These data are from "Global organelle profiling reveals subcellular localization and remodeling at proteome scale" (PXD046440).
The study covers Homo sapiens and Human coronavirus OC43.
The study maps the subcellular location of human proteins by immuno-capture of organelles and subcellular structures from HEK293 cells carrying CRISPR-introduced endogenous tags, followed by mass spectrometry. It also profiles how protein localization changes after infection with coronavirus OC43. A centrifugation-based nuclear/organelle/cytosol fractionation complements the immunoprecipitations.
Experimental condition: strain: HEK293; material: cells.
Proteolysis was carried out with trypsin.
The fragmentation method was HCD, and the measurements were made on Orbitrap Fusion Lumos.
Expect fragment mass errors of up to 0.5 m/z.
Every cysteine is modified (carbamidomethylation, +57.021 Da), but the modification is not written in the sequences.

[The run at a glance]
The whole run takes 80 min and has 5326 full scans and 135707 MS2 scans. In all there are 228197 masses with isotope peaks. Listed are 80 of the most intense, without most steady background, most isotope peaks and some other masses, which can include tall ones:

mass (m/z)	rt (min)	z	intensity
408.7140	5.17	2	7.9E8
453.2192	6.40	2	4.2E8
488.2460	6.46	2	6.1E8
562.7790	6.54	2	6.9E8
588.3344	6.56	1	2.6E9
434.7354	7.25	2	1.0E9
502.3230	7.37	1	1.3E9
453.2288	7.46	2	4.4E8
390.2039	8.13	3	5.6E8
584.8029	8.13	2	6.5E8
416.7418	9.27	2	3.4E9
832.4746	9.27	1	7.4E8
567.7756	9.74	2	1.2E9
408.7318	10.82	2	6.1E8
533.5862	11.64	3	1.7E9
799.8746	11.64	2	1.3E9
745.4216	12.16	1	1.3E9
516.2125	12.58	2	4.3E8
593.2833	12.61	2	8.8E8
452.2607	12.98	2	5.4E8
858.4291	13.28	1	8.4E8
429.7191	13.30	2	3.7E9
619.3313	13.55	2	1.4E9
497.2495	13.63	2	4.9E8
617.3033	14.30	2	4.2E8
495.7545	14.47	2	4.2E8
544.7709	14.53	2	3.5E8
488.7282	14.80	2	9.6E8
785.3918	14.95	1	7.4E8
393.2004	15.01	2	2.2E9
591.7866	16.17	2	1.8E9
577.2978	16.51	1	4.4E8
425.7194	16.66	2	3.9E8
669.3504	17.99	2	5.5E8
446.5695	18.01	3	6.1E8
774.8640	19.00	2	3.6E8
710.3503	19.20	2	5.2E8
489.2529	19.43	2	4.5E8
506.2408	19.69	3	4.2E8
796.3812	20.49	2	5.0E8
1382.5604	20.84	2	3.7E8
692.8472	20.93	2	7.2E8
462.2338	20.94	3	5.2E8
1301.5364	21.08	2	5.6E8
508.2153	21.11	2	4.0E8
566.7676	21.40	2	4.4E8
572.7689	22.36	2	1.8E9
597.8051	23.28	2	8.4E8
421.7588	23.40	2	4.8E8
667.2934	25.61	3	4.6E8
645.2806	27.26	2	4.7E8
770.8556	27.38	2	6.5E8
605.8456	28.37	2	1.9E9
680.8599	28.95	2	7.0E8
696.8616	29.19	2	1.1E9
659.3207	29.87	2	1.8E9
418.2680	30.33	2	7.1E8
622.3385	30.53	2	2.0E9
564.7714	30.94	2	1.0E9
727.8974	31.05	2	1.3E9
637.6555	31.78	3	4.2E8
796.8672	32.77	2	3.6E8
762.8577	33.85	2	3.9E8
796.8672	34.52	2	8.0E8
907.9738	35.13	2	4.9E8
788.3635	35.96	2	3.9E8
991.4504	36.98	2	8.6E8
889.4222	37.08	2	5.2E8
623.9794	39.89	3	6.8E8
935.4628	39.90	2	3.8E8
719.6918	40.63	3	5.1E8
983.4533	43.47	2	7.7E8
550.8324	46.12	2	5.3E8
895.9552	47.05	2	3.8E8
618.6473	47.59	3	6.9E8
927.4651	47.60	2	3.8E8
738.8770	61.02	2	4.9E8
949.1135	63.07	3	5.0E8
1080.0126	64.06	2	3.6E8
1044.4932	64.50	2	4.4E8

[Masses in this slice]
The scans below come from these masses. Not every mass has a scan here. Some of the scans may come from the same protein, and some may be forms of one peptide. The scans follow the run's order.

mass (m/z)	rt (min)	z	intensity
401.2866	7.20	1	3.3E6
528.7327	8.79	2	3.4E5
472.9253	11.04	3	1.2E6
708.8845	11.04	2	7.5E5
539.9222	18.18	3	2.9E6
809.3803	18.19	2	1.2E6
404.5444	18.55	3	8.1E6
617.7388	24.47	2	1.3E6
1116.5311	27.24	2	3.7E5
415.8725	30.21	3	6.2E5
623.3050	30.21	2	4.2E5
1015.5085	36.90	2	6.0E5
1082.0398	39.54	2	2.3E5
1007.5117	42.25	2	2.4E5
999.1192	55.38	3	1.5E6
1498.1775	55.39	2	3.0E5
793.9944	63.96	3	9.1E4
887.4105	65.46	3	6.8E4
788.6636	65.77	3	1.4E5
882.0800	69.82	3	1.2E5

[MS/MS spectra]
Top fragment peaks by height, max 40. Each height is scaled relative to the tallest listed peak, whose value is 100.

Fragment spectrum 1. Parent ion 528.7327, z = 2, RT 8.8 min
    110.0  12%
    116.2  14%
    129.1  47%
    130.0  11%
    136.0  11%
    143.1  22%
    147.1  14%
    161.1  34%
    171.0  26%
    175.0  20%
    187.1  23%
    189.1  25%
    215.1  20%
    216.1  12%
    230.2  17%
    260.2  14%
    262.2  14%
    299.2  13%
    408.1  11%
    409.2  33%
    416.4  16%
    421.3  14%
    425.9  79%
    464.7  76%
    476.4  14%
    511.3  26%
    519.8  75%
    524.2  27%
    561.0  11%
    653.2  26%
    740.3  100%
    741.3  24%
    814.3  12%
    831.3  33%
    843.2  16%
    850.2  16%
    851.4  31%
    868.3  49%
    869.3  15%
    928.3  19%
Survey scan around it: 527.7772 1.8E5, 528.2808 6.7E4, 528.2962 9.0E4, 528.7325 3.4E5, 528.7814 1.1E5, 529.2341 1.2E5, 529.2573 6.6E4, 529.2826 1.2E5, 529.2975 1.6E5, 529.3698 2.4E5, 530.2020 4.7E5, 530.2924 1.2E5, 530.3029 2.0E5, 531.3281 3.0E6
Ions assigned:
y(1) +R 175.0
y(2) +S 262.2
y(3) +F 409.2
y(4) +D 524.2
y(5) +E 653.2
y(6) +S 740.3
y(7) +Q 868.3
b(2) +ST 189.1
b(2)-H2O 171.0
b(3)-H2O 299.2
a(2) 161.1
precursor-H2O^2 519.8
y(6) 13C 741.3
y(7) 13C 869.3
Putative IDs:
* STQSEDFSR (0.99)
Source protein: Ras GTPase-activating protein nGAP (RASAL2, Q9UJF2)

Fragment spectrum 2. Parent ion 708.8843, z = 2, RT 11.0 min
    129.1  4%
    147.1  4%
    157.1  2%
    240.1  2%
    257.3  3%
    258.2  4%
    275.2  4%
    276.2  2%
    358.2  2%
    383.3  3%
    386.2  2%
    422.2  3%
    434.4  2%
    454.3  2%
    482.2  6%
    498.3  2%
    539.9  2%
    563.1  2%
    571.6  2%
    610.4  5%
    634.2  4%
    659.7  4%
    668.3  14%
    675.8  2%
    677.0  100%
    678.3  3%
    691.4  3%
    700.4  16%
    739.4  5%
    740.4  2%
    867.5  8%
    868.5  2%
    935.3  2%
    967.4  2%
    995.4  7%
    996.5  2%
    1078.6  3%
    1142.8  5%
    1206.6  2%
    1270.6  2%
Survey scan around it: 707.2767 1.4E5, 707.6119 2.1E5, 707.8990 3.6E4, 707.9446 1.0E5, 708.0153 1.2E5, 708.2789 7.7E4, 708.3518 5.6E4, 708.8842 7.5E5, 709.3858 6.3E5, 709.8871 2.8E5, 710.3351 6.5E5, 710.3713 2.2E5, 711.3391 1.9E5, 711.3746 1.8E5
Ions assigned:
y(1) +K 147.1
y(2) +Q 275.2
y(3) +M[Oxidation] 422.2
y(5) +QQ 678.3
b(3) +RLL 383.3
b(4) +V 482.2
b(5) +Q 610.4
b(6) +E 739.4
b(7) +Q 867.5
b(7)^2 434.4
b(8)^2 +Q 498.3
y(2)-H2O 257.3
y(2)-NH3 258.2
b(6) 13C 740.4
b(7) 13C 868.5
Putative IDs:
* RLLVQEQQM[Oxidation]QK (0.99)
Source protein: Ras GTPase-activating protein nGAP (RASAL2, Q9UJF2)

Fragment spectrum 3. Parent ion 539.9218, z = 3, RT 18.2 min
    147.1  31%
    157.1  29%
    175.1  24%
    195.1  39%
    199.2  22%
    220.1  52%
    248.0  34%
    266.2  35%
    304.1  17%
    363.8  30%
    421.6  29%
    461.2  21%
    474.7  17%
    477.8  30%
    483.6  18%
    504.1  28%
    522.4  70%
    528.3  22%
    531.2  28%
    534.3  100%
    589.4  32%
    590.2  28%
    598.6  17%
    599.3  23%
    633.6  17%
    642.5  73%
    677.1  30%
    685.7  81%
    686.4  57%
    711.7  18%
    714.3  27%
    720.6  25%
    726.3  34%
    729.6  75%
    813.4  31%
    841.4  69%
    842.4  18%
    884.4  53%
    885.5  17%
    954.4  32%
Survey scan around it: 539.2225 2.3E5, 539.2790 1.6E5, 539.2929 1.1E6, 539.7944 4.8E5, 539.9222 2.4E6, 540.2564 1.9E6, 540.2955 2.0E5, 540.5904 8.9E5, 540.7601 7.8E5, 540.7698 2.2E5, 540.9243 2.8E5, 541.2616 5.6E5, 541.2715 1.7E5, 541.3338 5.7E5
Ions assigned:
y(1) +K 147.1
y(4) +SNL 461.2
y(5) +Q 589.4
y(6) +H 726.3
y(6)^2 363.8
y(7) +D 841.4
y(7)^2 421.6
y(8) +I 954.4
y(8)^2 477.8
y(10)^2 +EL 599.3
y(11)^2 +S 642.5
y(12)^2 +S 685.7
y(13)^2 +S 729.6
b(2) +CS 248.0
a(2) 220.1
y(7) 13C 842.4
Putative IDs:
* CSSSELIDHQSNLK (0.99)
Source protein: Ras GTPase-activating protein nGAP (RASAL2, Q9UJF2)

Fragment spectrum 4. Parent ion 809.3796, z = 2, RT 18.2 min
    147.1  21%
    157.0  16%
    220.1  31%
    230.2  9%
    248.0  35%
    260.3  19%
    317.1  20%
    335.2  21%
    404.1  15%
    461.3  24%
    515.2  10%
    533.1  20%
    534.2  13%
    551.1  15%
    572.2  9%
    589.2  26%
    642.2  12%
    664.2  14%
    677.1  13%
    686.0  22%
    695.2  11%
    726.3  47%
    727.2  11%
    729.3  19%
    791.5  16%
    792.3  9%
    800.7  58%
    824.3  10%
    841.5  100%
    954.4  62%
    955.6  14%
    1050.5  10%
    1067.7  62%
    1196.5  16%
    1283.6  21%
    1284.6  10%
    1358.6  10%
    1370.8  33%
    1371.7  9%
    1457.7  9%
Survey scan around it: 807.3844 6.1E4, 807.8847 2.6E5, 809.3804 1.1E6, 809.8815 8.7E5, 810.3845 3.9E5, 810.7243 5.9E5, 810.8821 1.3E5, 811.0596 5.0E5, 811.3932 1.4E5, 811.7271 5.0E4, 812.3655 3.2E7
The same neutral mass as scan 3, at another charge and at about the same time. The peaks in common include scan 3's y(4), y(5), y(6), y(7), y(8), y(11)^2, y(12)^2 and y(13)^2.
Ions assigned:
y(1) +K 147.1
y(2) +L 260.3
y(4) +SN 461.3
y(5) +Q 589.2
y(6) +H 726.3
y(7) +D 841.5
y(8) +I 954.4
y(9) +L 1067.7
y(10) +E 1196.5
y(11) +S 1283.6
y(11)^2 642.2
y(12) +S 1370.8
y(12)^2 686.0
y(13) +S 1457.7
y(13)^2 729.3
b(2) +CS 248.0
b(3) +S 335.2
b(5) +SE 551.1
b(6) +L 664.2
b(9)^2 +IDH 515.2
b(12) +QSN 1358.6
y(5)-NH3 572.2
y(7)-NH3 824.3
y(9)-NH3 1050.5
b(2)-H2O 230.2
b(3)-H2O 317.1
b(4)-H2O 404.1
b(5)-H2O 533.1
a(2) 220.1
precursor-H2O^2 800.7
y(6) 13C 727.2
y(8) 13C 955.6
y(11) 13C 1284.6
y(12) 13C 1371.7
Putative IDs:
* CSSSELIDHQSNLK (0.99)
Source protein: Ras GTPase-activating protein nGAP (RASAL2, Q9UJF2)

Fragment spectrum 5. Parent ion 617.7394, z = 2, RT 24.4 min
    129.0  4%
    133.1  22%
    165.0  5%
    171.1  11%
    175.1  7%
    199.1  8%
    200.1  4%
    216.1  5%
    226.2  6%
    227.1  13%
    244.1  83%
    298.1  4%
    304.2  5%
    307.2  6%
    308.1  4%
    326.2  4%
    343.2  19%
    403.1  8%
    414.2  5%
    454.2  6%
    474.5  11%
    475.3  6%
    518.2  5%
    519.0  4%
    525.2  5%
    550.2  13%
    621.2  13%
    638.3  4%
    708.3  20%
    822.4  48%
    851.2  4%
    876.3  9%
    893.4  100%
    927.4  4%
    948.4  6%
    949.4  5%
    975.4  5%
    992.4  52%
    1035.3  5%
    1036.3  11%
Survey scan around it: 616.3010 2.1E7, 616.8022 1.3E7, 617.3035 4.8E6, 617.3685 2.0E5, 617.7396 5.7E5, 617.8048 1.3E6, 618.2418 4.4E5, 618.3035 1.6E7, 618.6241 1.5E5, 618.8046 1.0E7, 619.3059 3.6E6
Ions assigned:
y(2) +CK 307.2
y(3) +F 454.2
y(4) +A 525.2
y(5) +L 638.3
y(7) +CE 927.4
y(1)-H2O 129.0
y(5)-NH3 621.2
Putative IDs:
* M[Oxidation]CCELAFCK (0.90)
Source protein: Ras GTPase-activating protein nGAP (RASAL2, Q9UJF2) (or a close relative)

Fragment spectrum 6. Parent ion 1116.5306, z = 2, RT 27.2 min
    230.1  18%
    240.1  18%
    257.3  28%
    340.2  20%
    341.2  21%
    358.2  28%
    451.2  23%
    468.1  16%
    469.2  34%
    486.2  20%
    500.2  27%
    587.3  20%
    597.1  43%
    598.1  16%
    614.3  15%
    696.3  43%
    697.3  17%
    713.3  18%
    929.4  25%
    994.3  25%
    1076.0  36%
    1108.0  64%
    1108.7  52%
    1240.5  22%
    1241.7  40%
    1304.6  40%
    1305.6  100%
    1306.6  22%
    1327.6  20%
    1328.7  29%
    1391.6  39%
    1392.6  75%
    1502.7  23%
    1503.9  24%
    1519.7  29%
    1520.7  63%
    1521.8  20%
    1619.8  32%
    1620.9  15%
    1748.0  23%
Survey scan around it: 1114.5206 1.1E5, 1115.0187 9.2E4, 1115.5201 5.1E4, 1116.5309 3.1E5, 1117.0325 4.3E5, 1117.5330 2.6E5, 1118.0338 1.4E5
Ions assigned:
y(4) 500.2
y(5) +S 587.3
y(10) 1108.7
y(12) +PV 1304.6
y(13) +S 1391.6
y(14) +Q 1519.7
b(2) +QQ 257.3
b(3) +T 358.2
b(4) +Q 486.2
b(5) +Q 614.3
b(6) +V 713.3
y(14)-NH3 1502.7
b(2)-NH3 240.1
b(3)-H2O 340.2
b(3)-NH3 341.2
b(4)-H2O 468.1
b(4)-NH3 469.2
b(5)-NH3 597.1
y(13)^2 or b(6)-NH3 696.3
precursor-H2O^2 1108.0
b(5)-NH3 13C 598.1
Putative IDs:
* QQTQQVQSPVDSATM[Oxidation]SPVER (0.99)
Source protein: Ras GTPase-activating protein nGAP (RASAL2, Q9UJF2)

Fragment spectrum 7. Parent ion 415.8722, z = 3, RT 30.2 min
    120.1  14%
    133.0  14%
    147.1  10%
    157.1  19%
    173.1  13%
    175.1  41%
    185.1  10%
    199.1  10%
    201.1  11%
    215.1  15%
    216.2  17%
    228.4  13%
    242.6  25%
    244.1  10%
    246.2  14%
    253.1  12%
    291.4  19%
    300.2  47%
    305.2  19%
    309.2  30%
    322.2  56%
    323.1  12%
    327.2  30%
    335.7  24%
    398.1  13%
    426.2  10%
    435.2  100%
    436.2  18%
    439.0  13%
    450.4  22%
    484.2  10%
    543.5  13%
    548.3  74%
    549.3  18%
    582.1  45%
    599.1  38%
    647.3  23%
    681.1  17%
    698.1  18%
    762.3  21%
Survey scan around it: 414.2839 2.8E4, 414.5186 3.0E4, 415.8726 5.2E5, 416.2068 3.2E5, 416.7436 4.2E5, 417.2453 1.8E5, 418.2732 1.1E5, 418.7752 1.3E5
Ions assigned:
y(1) +R 175.1
y(2) +F 322.2
y(3) +I 435.2
y(4) +L 548.3
y(5) +V 647.3
y(6) +D 762.3
y(7)^2 +H 450.4
y(9)^2 +GE 543.5
b(4) 484.2
b(4)^2 242.6
b(5) +D 599.1
b(5)^2 300.2
b(6) +V 698.1
y(1)-H2O 157.1
y(2)-NH3 305.2
a(1) 133.0
F immonium 120.1
y(3) 13C 436.2
y(4) 13C 549.3
Putative IDs:
* CGEHDVLIFR (0.99)
Source protein: Ras GTPase-activating protein nGAP (RASAL2, Q9UJF2)

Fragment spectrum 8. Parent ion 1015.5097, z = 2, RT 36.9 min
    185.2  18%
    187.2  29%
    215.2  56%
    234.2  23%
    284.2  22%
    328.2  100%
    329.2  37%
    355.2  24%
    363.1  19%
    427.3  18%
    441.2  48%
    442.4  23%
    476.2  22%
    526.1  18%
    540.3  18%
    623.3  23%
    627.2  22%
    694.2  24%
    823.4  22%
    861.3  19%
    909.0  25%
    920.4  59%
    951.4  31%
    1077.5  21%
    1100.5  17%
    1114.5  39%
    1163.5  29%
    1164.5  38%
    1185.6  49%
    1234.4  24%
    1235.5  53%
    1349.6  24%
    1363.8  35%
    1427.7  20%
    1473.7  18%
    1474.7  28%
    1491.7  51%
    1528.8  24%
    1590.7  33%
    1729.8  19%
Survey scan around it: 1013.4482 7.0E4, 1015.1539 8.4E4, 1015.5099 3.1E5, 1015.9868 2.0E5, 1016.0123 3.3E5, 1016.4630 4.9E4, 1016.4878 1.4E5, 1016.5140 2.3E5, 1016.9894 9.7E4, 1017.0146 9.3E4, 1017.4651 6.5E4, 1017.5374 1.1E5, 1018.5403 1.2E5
Ions assigned:
y(3) +SEK 363.1
y(4) +Y 526.1
y(5) +T 627.2
y(7) +SM[Oxidation] 861.3
y(10) +SSQ 1163.5
y(11) +A 1234.4
b(2) +TL 215.2
b(3) +L 328.2
b(4) +L 441.2
b(5) +V 540.3
a(2) 187.2
Putative IDs:
* TLLLVQQASSQSM[Oxidation]TYSEK (0.99)
Source protein: Ras GTPase-activating protein nGAP (RASAL2, Q9UJF2)

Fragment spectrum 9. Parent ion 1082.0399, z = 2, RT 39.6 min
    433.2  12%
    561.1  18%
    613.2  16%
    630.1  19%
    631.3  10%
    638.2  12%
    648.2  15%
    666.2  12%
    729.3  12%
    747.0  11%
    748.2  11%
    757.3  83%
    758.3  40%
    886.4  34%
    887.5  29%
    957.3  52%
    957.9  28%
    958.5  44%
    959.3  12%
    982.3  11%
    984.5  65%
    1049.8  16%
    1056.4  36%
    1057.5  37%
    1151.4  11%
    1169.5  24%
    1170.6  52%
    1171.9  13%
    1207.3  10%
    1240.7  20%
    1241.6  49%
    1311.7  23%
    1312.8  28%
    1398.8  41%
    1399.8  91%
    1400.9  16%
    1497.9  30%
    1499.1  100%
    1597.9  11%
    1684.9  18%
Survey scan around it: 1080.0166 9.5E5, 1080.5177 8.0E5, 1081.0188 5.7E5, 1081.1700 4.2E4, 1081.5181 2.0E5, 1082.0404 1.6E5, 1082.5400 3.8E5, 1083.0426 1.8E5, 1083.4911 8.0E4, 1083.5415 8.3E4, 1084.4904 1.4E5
Ions assigned:
y(4) 433.2
y(5) +Q 561.1
y(7) +PV 757.3
y(8) +E 886.4
y(9) +A 957.3
y(10) +V 1056.4
y(11) +L 1169.5
y(12) +A 1240.7
y(13) +A 1311.7
y(14) +S 1398.8
y(15) +V 1497.9
b(7) 666.2
y(11)-H2O 1151.4
b(7)-H2O 648.2
a(7) 638.2
y(7) 13C 758.3
Putative IDs:
* STGSM[Oxidation]SVVSAALVAEPVQNGSR (0.99)
Source protein: Ras GTPase-activating protein nGAP (RASAL2, Q9UJF2)

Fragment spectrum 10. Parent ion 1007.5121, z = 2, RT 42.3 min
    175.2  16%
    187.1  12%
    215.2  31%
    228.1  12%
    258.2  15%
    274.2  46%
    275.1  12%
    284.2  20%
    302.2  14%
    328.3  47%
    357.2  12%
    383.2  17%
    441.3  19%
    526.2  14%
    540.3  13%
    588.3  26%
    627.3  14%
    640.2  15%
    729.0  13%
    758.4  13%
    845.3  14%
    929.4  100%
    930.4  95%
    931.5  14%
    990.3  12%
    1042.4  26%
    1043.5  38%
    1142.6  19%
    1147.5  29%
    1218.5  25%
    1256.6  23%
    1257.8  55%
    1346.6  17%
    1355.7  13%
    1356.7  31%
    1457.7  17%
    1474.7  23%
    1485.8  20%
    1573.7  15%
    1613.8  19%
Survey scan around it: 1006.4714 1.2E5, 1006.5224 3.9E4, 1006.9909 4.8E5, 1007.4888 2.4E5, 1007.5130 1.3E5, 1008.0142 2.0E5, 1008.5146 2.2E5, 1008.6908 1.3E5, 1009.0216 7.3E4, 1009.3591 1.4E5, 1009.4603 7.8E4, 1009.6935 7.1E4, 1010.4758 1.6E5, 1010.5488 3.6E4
Relative to scan 8, the neutral mass is about 16.00 Da lighter. Shared peaks include scan 8's b(2), b(3), b(4), b(5), y(4) and y(5). Moved by the same mass: that scan's y(7) to 845.3, y(10) to 1147.5, y(11) to 1218.5.
Ions assigned:
y(4) 526.2
y(5) +T 627.3
y(6) +M 758.4
y(7) +S 845.3
y(10) +SSQ 1147.5
y(11) +A 1218.5
y(12) +Q 1346.6
y(13) +Q 1474.7
y(14) +V 1573.7
b(2) +TL 215.2
b(3) +L 328.3
b(4) +L 441.3
b(5) +V 540.3
b(12) 1256.6
y(2)-H2O 258.2
y(9)-H2O 1042.4
y(9)-NH3 1043.5
y(13)-NH3 1457.7
y(13)-H2O^2 729.0
a(2) 187.1
Putative IDs:
* TLLLVQQASSQSMTYSEK (0.99)
Source protein: Ras GTPase-activating protein nGAP (RASAL2, Q9UJF2)

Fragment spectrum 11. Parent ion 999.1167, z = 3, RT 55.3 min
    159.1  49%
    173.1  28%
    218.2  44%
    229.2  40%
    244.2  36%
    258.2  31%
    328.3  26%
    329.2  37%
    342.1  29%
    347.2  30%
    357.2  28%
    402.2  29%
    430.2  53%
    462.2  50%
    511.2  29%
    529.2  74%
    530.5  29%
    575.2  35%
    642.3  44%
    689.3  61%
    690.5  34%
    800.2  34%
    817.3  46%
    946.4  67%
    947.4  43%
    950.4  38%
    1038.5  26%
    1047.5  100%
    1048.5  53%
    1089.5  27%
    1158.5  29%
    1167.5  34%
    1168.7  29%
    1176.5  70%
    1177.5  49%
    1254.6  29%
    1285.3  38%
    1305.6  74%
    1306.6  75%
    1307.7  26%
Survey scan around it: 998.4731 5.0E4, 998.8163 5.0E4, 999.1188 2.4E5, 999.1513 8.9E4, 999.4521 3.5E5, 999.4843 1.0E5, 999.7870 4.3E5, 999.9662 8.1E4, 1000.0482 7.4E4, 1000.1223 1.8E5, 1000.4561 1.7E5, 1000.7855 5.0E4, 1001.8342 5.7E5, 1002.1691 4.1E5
Ions assigned:
y(2) +AK 218.2
y(3) +E 347.2
y(4) +D 462.2
y(5) +L 575.2
y(6) +N 689.3
y(7) +Q 817.3
y(8) +E 946.4
y(9) +T 1047.5
y(10) +E 1176.5
y(11) +E 1305.6
b(2) +TA 173.1
b(3) +A 244.2
b(4) +W 430.2
b(5) +V 529.2
b(6) +L 642.3
y(10)-H2O 1158.5
b(5)-H2O 511.2
b(10)-NH3 1038.5
a(4) 402.2
W immonium 159.1
y(8) 13C 947.4
y(9) 13C 1048.5
y(11) 13C 1306.6
Putative IDs:
* TAAWVLNNGQYEEDVEETEQNLDEAK (0.99)
Source protein: Ras GTPase-activating protein nGAP (RASAL2, Q9UJF2)

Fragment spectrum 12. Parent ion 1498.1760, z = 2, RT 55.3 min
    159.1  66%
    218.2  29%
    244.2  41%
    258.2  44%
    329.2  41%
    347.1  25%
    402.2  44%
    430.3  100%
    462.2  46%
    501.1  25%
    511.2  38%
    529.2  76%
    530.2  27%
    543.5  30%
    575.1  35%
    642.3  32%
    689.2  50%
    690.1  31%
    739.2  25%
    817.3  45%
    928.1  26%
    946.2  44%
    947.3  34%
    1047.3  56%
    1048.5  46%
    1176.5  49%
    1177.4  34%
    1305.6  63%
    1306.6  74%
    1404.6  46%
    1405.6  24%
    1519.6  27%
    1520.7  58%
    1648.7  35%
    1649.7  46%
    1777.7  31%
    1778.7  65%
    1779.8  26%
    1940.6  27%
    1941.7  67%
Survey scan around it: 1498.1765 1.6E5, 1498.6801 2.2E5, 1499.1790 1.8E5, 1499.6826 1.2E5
The same neutral mass as scan 11, in a different charge state and at about the same time. Recurring here: scan 11's y(4), y(5), y(6), y(7), y(8), y(9), y(10) and y(11).
Ions assigned:
y(2) +AK 218.2
y(3) +E 347.1
y(4) +D 462.2
y(5) +L 575.1
y(6) +N 689.2
y(7) +Q 817.3
y(8) +E 946.2
y(9) +T 1047.3
y(10) +E 1176.5
y(11) +E 1305.6
y(12) +V 1404.6
y(13) +D 1519.6
y(14) +E 1648.7
y(15) +E 1777.7
y(16) +Y 1940.6
b(3) +TAA 244.2
b(4) +W 430.3
b(5) +V 529.2
b(6) +L 642.3
b(5)-H2O 511.2
b(7)-NH3 739.2
a(4) 402.2
a(5) 501.1
W immonium 159.1
b(5) 13C 530.2
y(8) 13C 947.3
y(9) 13C 1048.5
y(10) 13C 1177.4
y(12) 13C 1405.6
Putative IDs:
* TAAWVLNNGQYEEDVEETEQNLDEAK (0.99)
Source protein: Ras GTPase-activating protein nGAP (RASAL2, Q9UJF2)

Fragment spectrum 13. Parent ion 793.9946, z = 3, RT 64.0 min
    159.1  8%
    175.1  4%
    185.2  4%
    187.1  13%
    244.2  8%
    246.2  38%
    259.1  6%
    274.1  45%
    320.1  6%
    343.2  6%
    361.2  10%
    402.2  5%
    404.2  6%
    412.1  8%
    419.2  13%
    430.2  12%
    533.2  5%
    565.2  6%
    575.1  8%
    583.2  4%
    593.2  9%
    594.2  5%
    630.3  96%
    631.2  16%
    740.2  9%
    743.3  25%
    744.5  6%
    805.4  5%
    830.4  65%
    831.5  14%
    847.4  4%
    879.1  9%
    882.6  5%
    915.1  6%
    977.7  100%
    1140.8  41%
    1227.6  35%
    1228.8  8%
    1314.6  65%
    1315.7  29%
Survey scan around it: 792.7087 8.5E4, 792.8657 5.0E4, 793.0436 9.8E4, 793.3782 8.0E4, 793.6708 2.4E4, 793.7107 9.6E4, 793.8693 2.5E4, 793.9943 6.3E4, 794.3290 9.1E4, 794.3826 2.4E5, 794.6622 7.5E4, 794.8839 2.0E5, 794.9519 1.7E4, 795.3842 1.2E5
Ions assigned:
y(12)^2 740.2
y(13)^2 +M 805.4
y(14)^2 +F 879.1
b(2) +EE 259.1
b(3)-H2O 404.2
a(6) 743.3
W immonium 159.1
Putative IDs:
* EEYMAFMNDFLEHEWGGM[Oxidation]K (0.75)
* EEYMAFM[Oxidation]NDFLEHEWGGMK (0.10)
Source protein: Ras GTPase-activating protein nGAP (RASAL2, Q9UJF2)

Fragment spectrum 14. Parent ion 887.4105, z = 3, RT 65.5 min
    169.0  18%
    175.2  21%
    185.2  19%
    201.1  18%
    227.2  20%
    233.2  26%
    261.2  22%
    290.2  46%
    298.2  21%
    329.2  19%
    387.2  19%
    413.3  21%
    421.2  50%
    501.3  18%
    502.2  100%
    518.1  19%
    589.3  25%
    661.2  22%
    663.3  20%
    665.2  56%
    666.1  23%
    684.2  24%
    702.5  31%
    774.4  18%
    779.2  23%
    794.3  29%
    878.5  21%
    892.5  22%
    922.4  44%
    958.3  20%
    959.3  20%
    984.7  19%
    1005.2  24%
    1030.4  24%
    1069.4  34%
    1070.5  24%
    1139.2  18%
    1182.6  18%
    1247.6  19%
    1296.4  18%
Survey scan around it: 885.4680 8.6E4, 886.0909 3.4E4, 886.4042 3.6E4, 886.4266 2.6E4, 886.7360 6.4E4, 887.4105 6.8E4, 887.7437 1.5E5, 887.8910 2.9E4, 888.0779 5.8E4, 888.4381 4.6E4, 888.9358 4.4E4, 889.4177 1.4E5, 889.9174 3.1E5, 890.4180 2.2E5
Ions assigned:
y(1) +R 175.2
y(2) +D 290.2
y(4) +PD 502.2
y(5) +Y 665.2
y(6) +E 794.3
y(7) +Q 922.4
y(8) +M[Oxidation] 1069.4
y(9) +L 1182.6
y(12)^2 +LFN 779.2
b(2) +FL 261.2
b(3) +C 421.2
b(4) +P 518.1
b(5) +A 589.3
b(6) +I 702.5
y(3)-H2O 387.2
a(2) 233.2
a(8) 892.5
y(5) 13C 666.1
y(8) 13C 1070.5
Putative IDs:
* FLCPAIMSPSLFNLM[Oxidation]QEYPDDR (0.99)
Source protein: Ras GTPase-activating protein nGAP (RASAL2, Q9UJF2)

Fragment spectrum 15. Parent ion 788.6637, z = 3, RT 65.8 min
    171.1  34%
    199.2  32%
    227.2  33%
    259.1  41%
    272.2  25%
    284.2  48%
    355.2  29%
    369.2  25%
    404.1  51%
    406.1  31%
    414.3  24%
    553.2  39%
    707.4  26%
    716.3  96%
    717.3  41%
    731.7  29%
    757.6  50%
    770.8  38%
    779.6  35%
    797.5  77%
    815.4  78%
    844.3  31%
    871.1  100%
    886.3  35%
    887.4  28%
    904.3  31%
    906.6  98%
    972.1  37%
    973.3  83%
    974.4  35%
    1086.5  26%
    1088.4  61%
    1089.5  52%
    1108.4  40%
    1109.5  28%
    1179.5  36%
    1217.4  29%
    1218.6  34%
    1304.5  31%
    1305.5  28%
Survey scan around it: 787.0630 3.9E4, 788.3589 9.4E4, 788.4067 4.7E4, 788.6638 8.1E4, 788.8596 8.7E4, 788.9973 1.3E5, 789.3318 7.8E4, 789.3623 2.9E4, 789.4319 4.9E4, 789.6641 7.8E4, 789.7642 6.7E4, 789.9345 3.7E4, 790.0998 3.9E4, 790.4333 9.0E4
Ions assigned:
y(6) 707.4
y(7) +H 844.3
y(8) +E 973.3
y(9) +L 1086.5
y(12)^2 +NDF 731.7
y(13)^2 +M 797.5
y(14)^2 +F 871.1
y(15)^2 +A 906.6
y(16)^2 +M 972.1
b(2) +EE 259.1
b(4) +YM 553.2
b(3)-H2O 404.1
y(8) 13C 974.4
Putative IDs:
* EEYMAFMNDFLEHEWGGMK (0.99)
Source protein: Ras GTPase-activating protein nGAP (RASAL2, Q9UJF2)

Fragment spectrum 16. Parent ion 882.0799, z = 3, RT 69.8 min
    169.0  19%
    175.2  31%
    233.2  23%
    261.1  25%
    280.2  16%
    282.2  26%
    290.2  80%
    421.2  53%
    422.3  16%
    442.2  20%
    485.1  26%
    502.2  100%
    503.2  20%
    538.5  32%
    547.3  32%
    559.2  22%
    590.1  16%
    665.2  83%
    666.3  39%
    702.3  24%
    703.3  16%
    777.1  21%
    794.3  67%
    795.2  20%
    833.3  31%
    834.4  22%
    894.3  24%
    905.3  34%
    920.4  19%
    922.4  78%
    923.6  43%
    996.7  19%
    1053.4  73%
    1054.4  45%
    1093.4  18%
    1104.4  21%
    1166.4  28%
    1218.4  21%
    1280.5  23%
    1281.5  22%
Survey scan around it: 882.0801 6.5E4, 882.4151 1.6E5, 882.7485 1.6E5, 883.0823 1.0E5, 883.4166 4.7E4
Against scan 14, this peptide measures about 15.99 Da lighter. Recurring here: scan 14's b(3), b(6), y(1), y(2), y(4), y(5), y(6) and y(7). Moved by the same mass: that scan's y(8) to 1053.4, y(9) to 1166.4.
Ions assigned:
y(1) +R 175.2
y(2) +D 290.2
y(4) +PD 502.2
y(5) +Y 665.2
y(6) +E 794.3
y(7) +Q 922.4
y(8) +M 1053.4
y(9) +L 1166.4
y(10) +N 1280.5
b(2) +FL 261.1
b(3) +C 421.2
b(6) +PAI 702.3
b(7) +M 833.3
b(8) +S 920.4
b(10) +PS 1104.4
y(4)-NH3 485.1
y(7)-NH3 905.3
a(2) 233.2
b(3) 13C 422.3
y(4) 13C 503.2
y(5) 13C 666.3
y(6) 13C 795.2
y(7) 13C 923.6
y(8) 13C 1054.4
y(10) 13C 1281.5
Putative IDs:
* FLCPAIMSPSLFNLMQEYPDDR (0.99)
Source protein: Ras GTPase-activating protein nGAP (RASAL2, Q9UJF2)

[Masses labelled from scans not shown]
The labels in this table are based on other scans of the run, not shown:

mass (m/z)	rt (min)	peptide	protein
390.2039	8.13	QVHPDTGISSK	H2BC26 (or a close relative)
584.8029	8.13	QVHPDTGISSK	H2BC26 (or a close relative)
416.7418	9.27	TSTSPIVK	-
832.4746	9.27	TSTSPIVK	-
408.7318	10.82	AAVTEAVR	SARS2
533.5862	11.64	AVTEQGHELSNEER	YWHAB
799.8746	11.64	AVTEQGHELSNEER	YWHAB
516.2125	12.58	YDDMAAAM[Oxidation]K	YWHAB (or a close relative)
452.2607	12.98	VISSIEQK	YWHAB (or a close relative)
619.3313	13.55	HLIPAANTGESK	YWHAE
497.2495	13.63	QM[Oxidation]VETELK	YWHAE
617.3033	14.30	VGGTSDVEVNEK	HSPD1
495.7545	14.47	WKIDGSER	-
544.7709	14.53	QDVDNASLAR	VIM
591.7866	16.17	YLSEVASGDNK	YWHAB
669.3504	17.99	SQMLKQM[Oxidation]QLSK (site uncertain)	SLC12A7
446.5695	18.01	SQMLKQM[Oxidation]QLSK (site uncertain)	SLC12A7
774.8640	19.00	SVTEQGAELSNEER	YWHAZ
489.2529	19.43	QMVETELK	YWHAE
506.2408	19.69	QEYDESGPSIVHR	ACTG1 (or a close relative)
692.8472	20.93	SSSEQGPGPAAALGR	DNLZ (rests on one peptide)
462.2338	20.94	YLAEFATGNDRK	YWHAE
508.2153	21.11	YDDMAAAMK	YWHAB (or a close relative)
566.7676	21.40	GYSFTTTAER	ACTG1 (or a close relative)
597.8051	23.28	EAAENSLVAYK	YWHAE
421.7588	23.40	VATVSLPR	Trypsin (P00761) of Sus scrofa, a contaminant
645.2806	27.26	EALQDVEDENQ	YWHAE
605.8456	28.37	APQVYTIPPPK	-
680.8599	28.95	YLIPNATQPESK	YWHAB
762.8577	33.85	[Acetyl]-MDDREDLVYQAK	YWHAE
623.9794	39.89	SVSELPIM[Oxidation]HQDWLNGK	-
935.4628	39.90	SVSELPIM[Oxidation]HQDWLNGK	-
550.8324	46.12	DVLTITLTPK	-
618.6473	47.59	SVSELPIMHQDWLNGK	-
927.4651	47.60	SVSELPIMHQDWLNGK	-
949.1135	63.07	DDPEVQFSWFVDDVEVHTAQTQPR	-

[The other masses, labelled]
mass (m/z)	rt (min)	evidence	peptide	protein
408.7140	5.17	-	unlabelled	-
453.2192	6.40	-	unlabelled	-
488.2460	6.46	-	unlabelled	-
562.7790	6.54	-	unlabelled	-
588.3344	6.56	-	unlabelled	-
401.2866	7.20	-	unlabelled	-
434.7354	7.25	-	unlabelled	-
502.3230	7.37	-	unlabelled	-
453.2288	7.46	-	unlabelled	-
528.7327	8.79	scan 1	STQSEDFSR	RASAL2
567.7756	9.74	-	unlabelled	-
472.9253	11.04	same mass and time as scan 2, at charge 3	RLLVQEQQM[Oxidation]QK	RASAL2
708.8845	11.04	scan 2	RLLVQEQQM[Oxidation]QK	RASAL2
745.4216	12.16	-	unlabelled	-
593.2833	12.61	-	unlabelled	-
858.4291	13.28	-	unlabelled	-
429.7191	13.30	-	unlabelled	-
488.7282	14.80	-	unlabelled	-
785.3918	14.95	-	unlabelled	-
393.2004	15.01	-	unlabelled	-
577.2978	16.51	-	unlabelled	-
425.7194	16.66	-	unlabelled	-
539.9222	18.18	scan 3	CSSSELIDHQSNLK	RASAL2
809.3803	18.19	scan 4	CSSSELIDHQSNLK	RASAL2
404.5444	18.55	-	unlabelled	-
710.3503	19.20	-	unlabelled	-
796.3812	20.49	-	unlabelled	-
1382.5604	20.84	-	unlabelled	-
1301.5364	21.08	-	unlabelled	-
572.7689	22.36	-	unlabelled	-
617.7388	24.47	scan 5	M[Oxidation]CCELAFCK	RASAL2 (or a close relative)
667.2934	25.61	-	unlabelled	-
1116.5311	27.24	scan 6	QQTQQVQSPVDSATM[Oxidation]SPVER	RASAL2
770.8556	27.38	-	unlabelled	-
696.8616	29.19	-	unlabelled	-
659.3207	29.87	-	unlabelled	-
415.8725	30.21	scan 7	CGEHDVLIFR	RASAL2
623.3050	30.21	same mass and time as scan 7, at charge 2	CGEHDVLIFR	RASAL2
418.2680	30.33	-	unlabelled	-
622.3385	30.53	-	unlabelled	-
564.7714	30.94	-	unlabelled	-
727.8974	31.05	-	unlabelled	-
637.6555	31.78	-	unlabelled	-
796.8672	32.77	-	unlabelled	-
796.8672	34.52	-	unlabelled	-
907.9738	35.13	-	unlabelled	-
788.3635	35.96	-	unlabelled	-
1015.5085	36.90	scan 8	TLLLVQQASSQSM[Oxidation]TYSEK	RASAL2
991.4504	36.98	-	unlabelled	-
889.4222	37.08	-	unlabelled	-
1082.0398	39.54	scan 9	STGSM[Oxidation]SVVSAALVAEPVQNGSR	RASAL2
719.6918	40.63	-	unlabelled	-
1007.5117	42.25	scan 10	TLLLVQQASSQSMTYSEK	RASAL2
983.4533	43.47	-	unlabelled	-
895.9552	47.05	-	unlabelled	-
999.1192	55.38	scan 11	TAAWVLNNGQYEEDVEETEQNLDEAK	RASAL2
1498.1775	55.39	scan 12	TAAWVLNNGQYEEDVEETEQNLDEAK	RASAL2
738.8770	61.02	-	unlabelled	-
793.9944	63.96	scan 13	EEYMAFMNDFLEHEWGGM[Oxidation]K (site uncertain)	RASAL2
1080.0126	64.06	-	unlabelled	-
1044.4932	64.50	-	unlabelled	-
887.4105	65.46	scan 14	FLCPAIMSPSLFNLM[Oxidation]QEYPDDR	RASAL2
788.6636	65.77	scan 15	EEYMAFMNDFLEHEWGGMK	RASAL2
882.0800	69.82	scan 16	FLCPAIMSPSLFNLMQEYPDDR	RASAL2

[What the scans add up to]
- Scans 1, 2, 3, 4, 5, 6, 7, 8, 9, 10, 11, 12, 13, 14, 15 and 16: 11 peptides of Ras GTPase-activating protein nGAP (RASAL2, Q9UJF2). These scans cover residues 360-369, 415-437, 481-502, 527-545, 677-694, 838-846, 896-917, 939-984 and 1013-1023 of its 1139 residues. 1 of the peptides could also come from a close relative.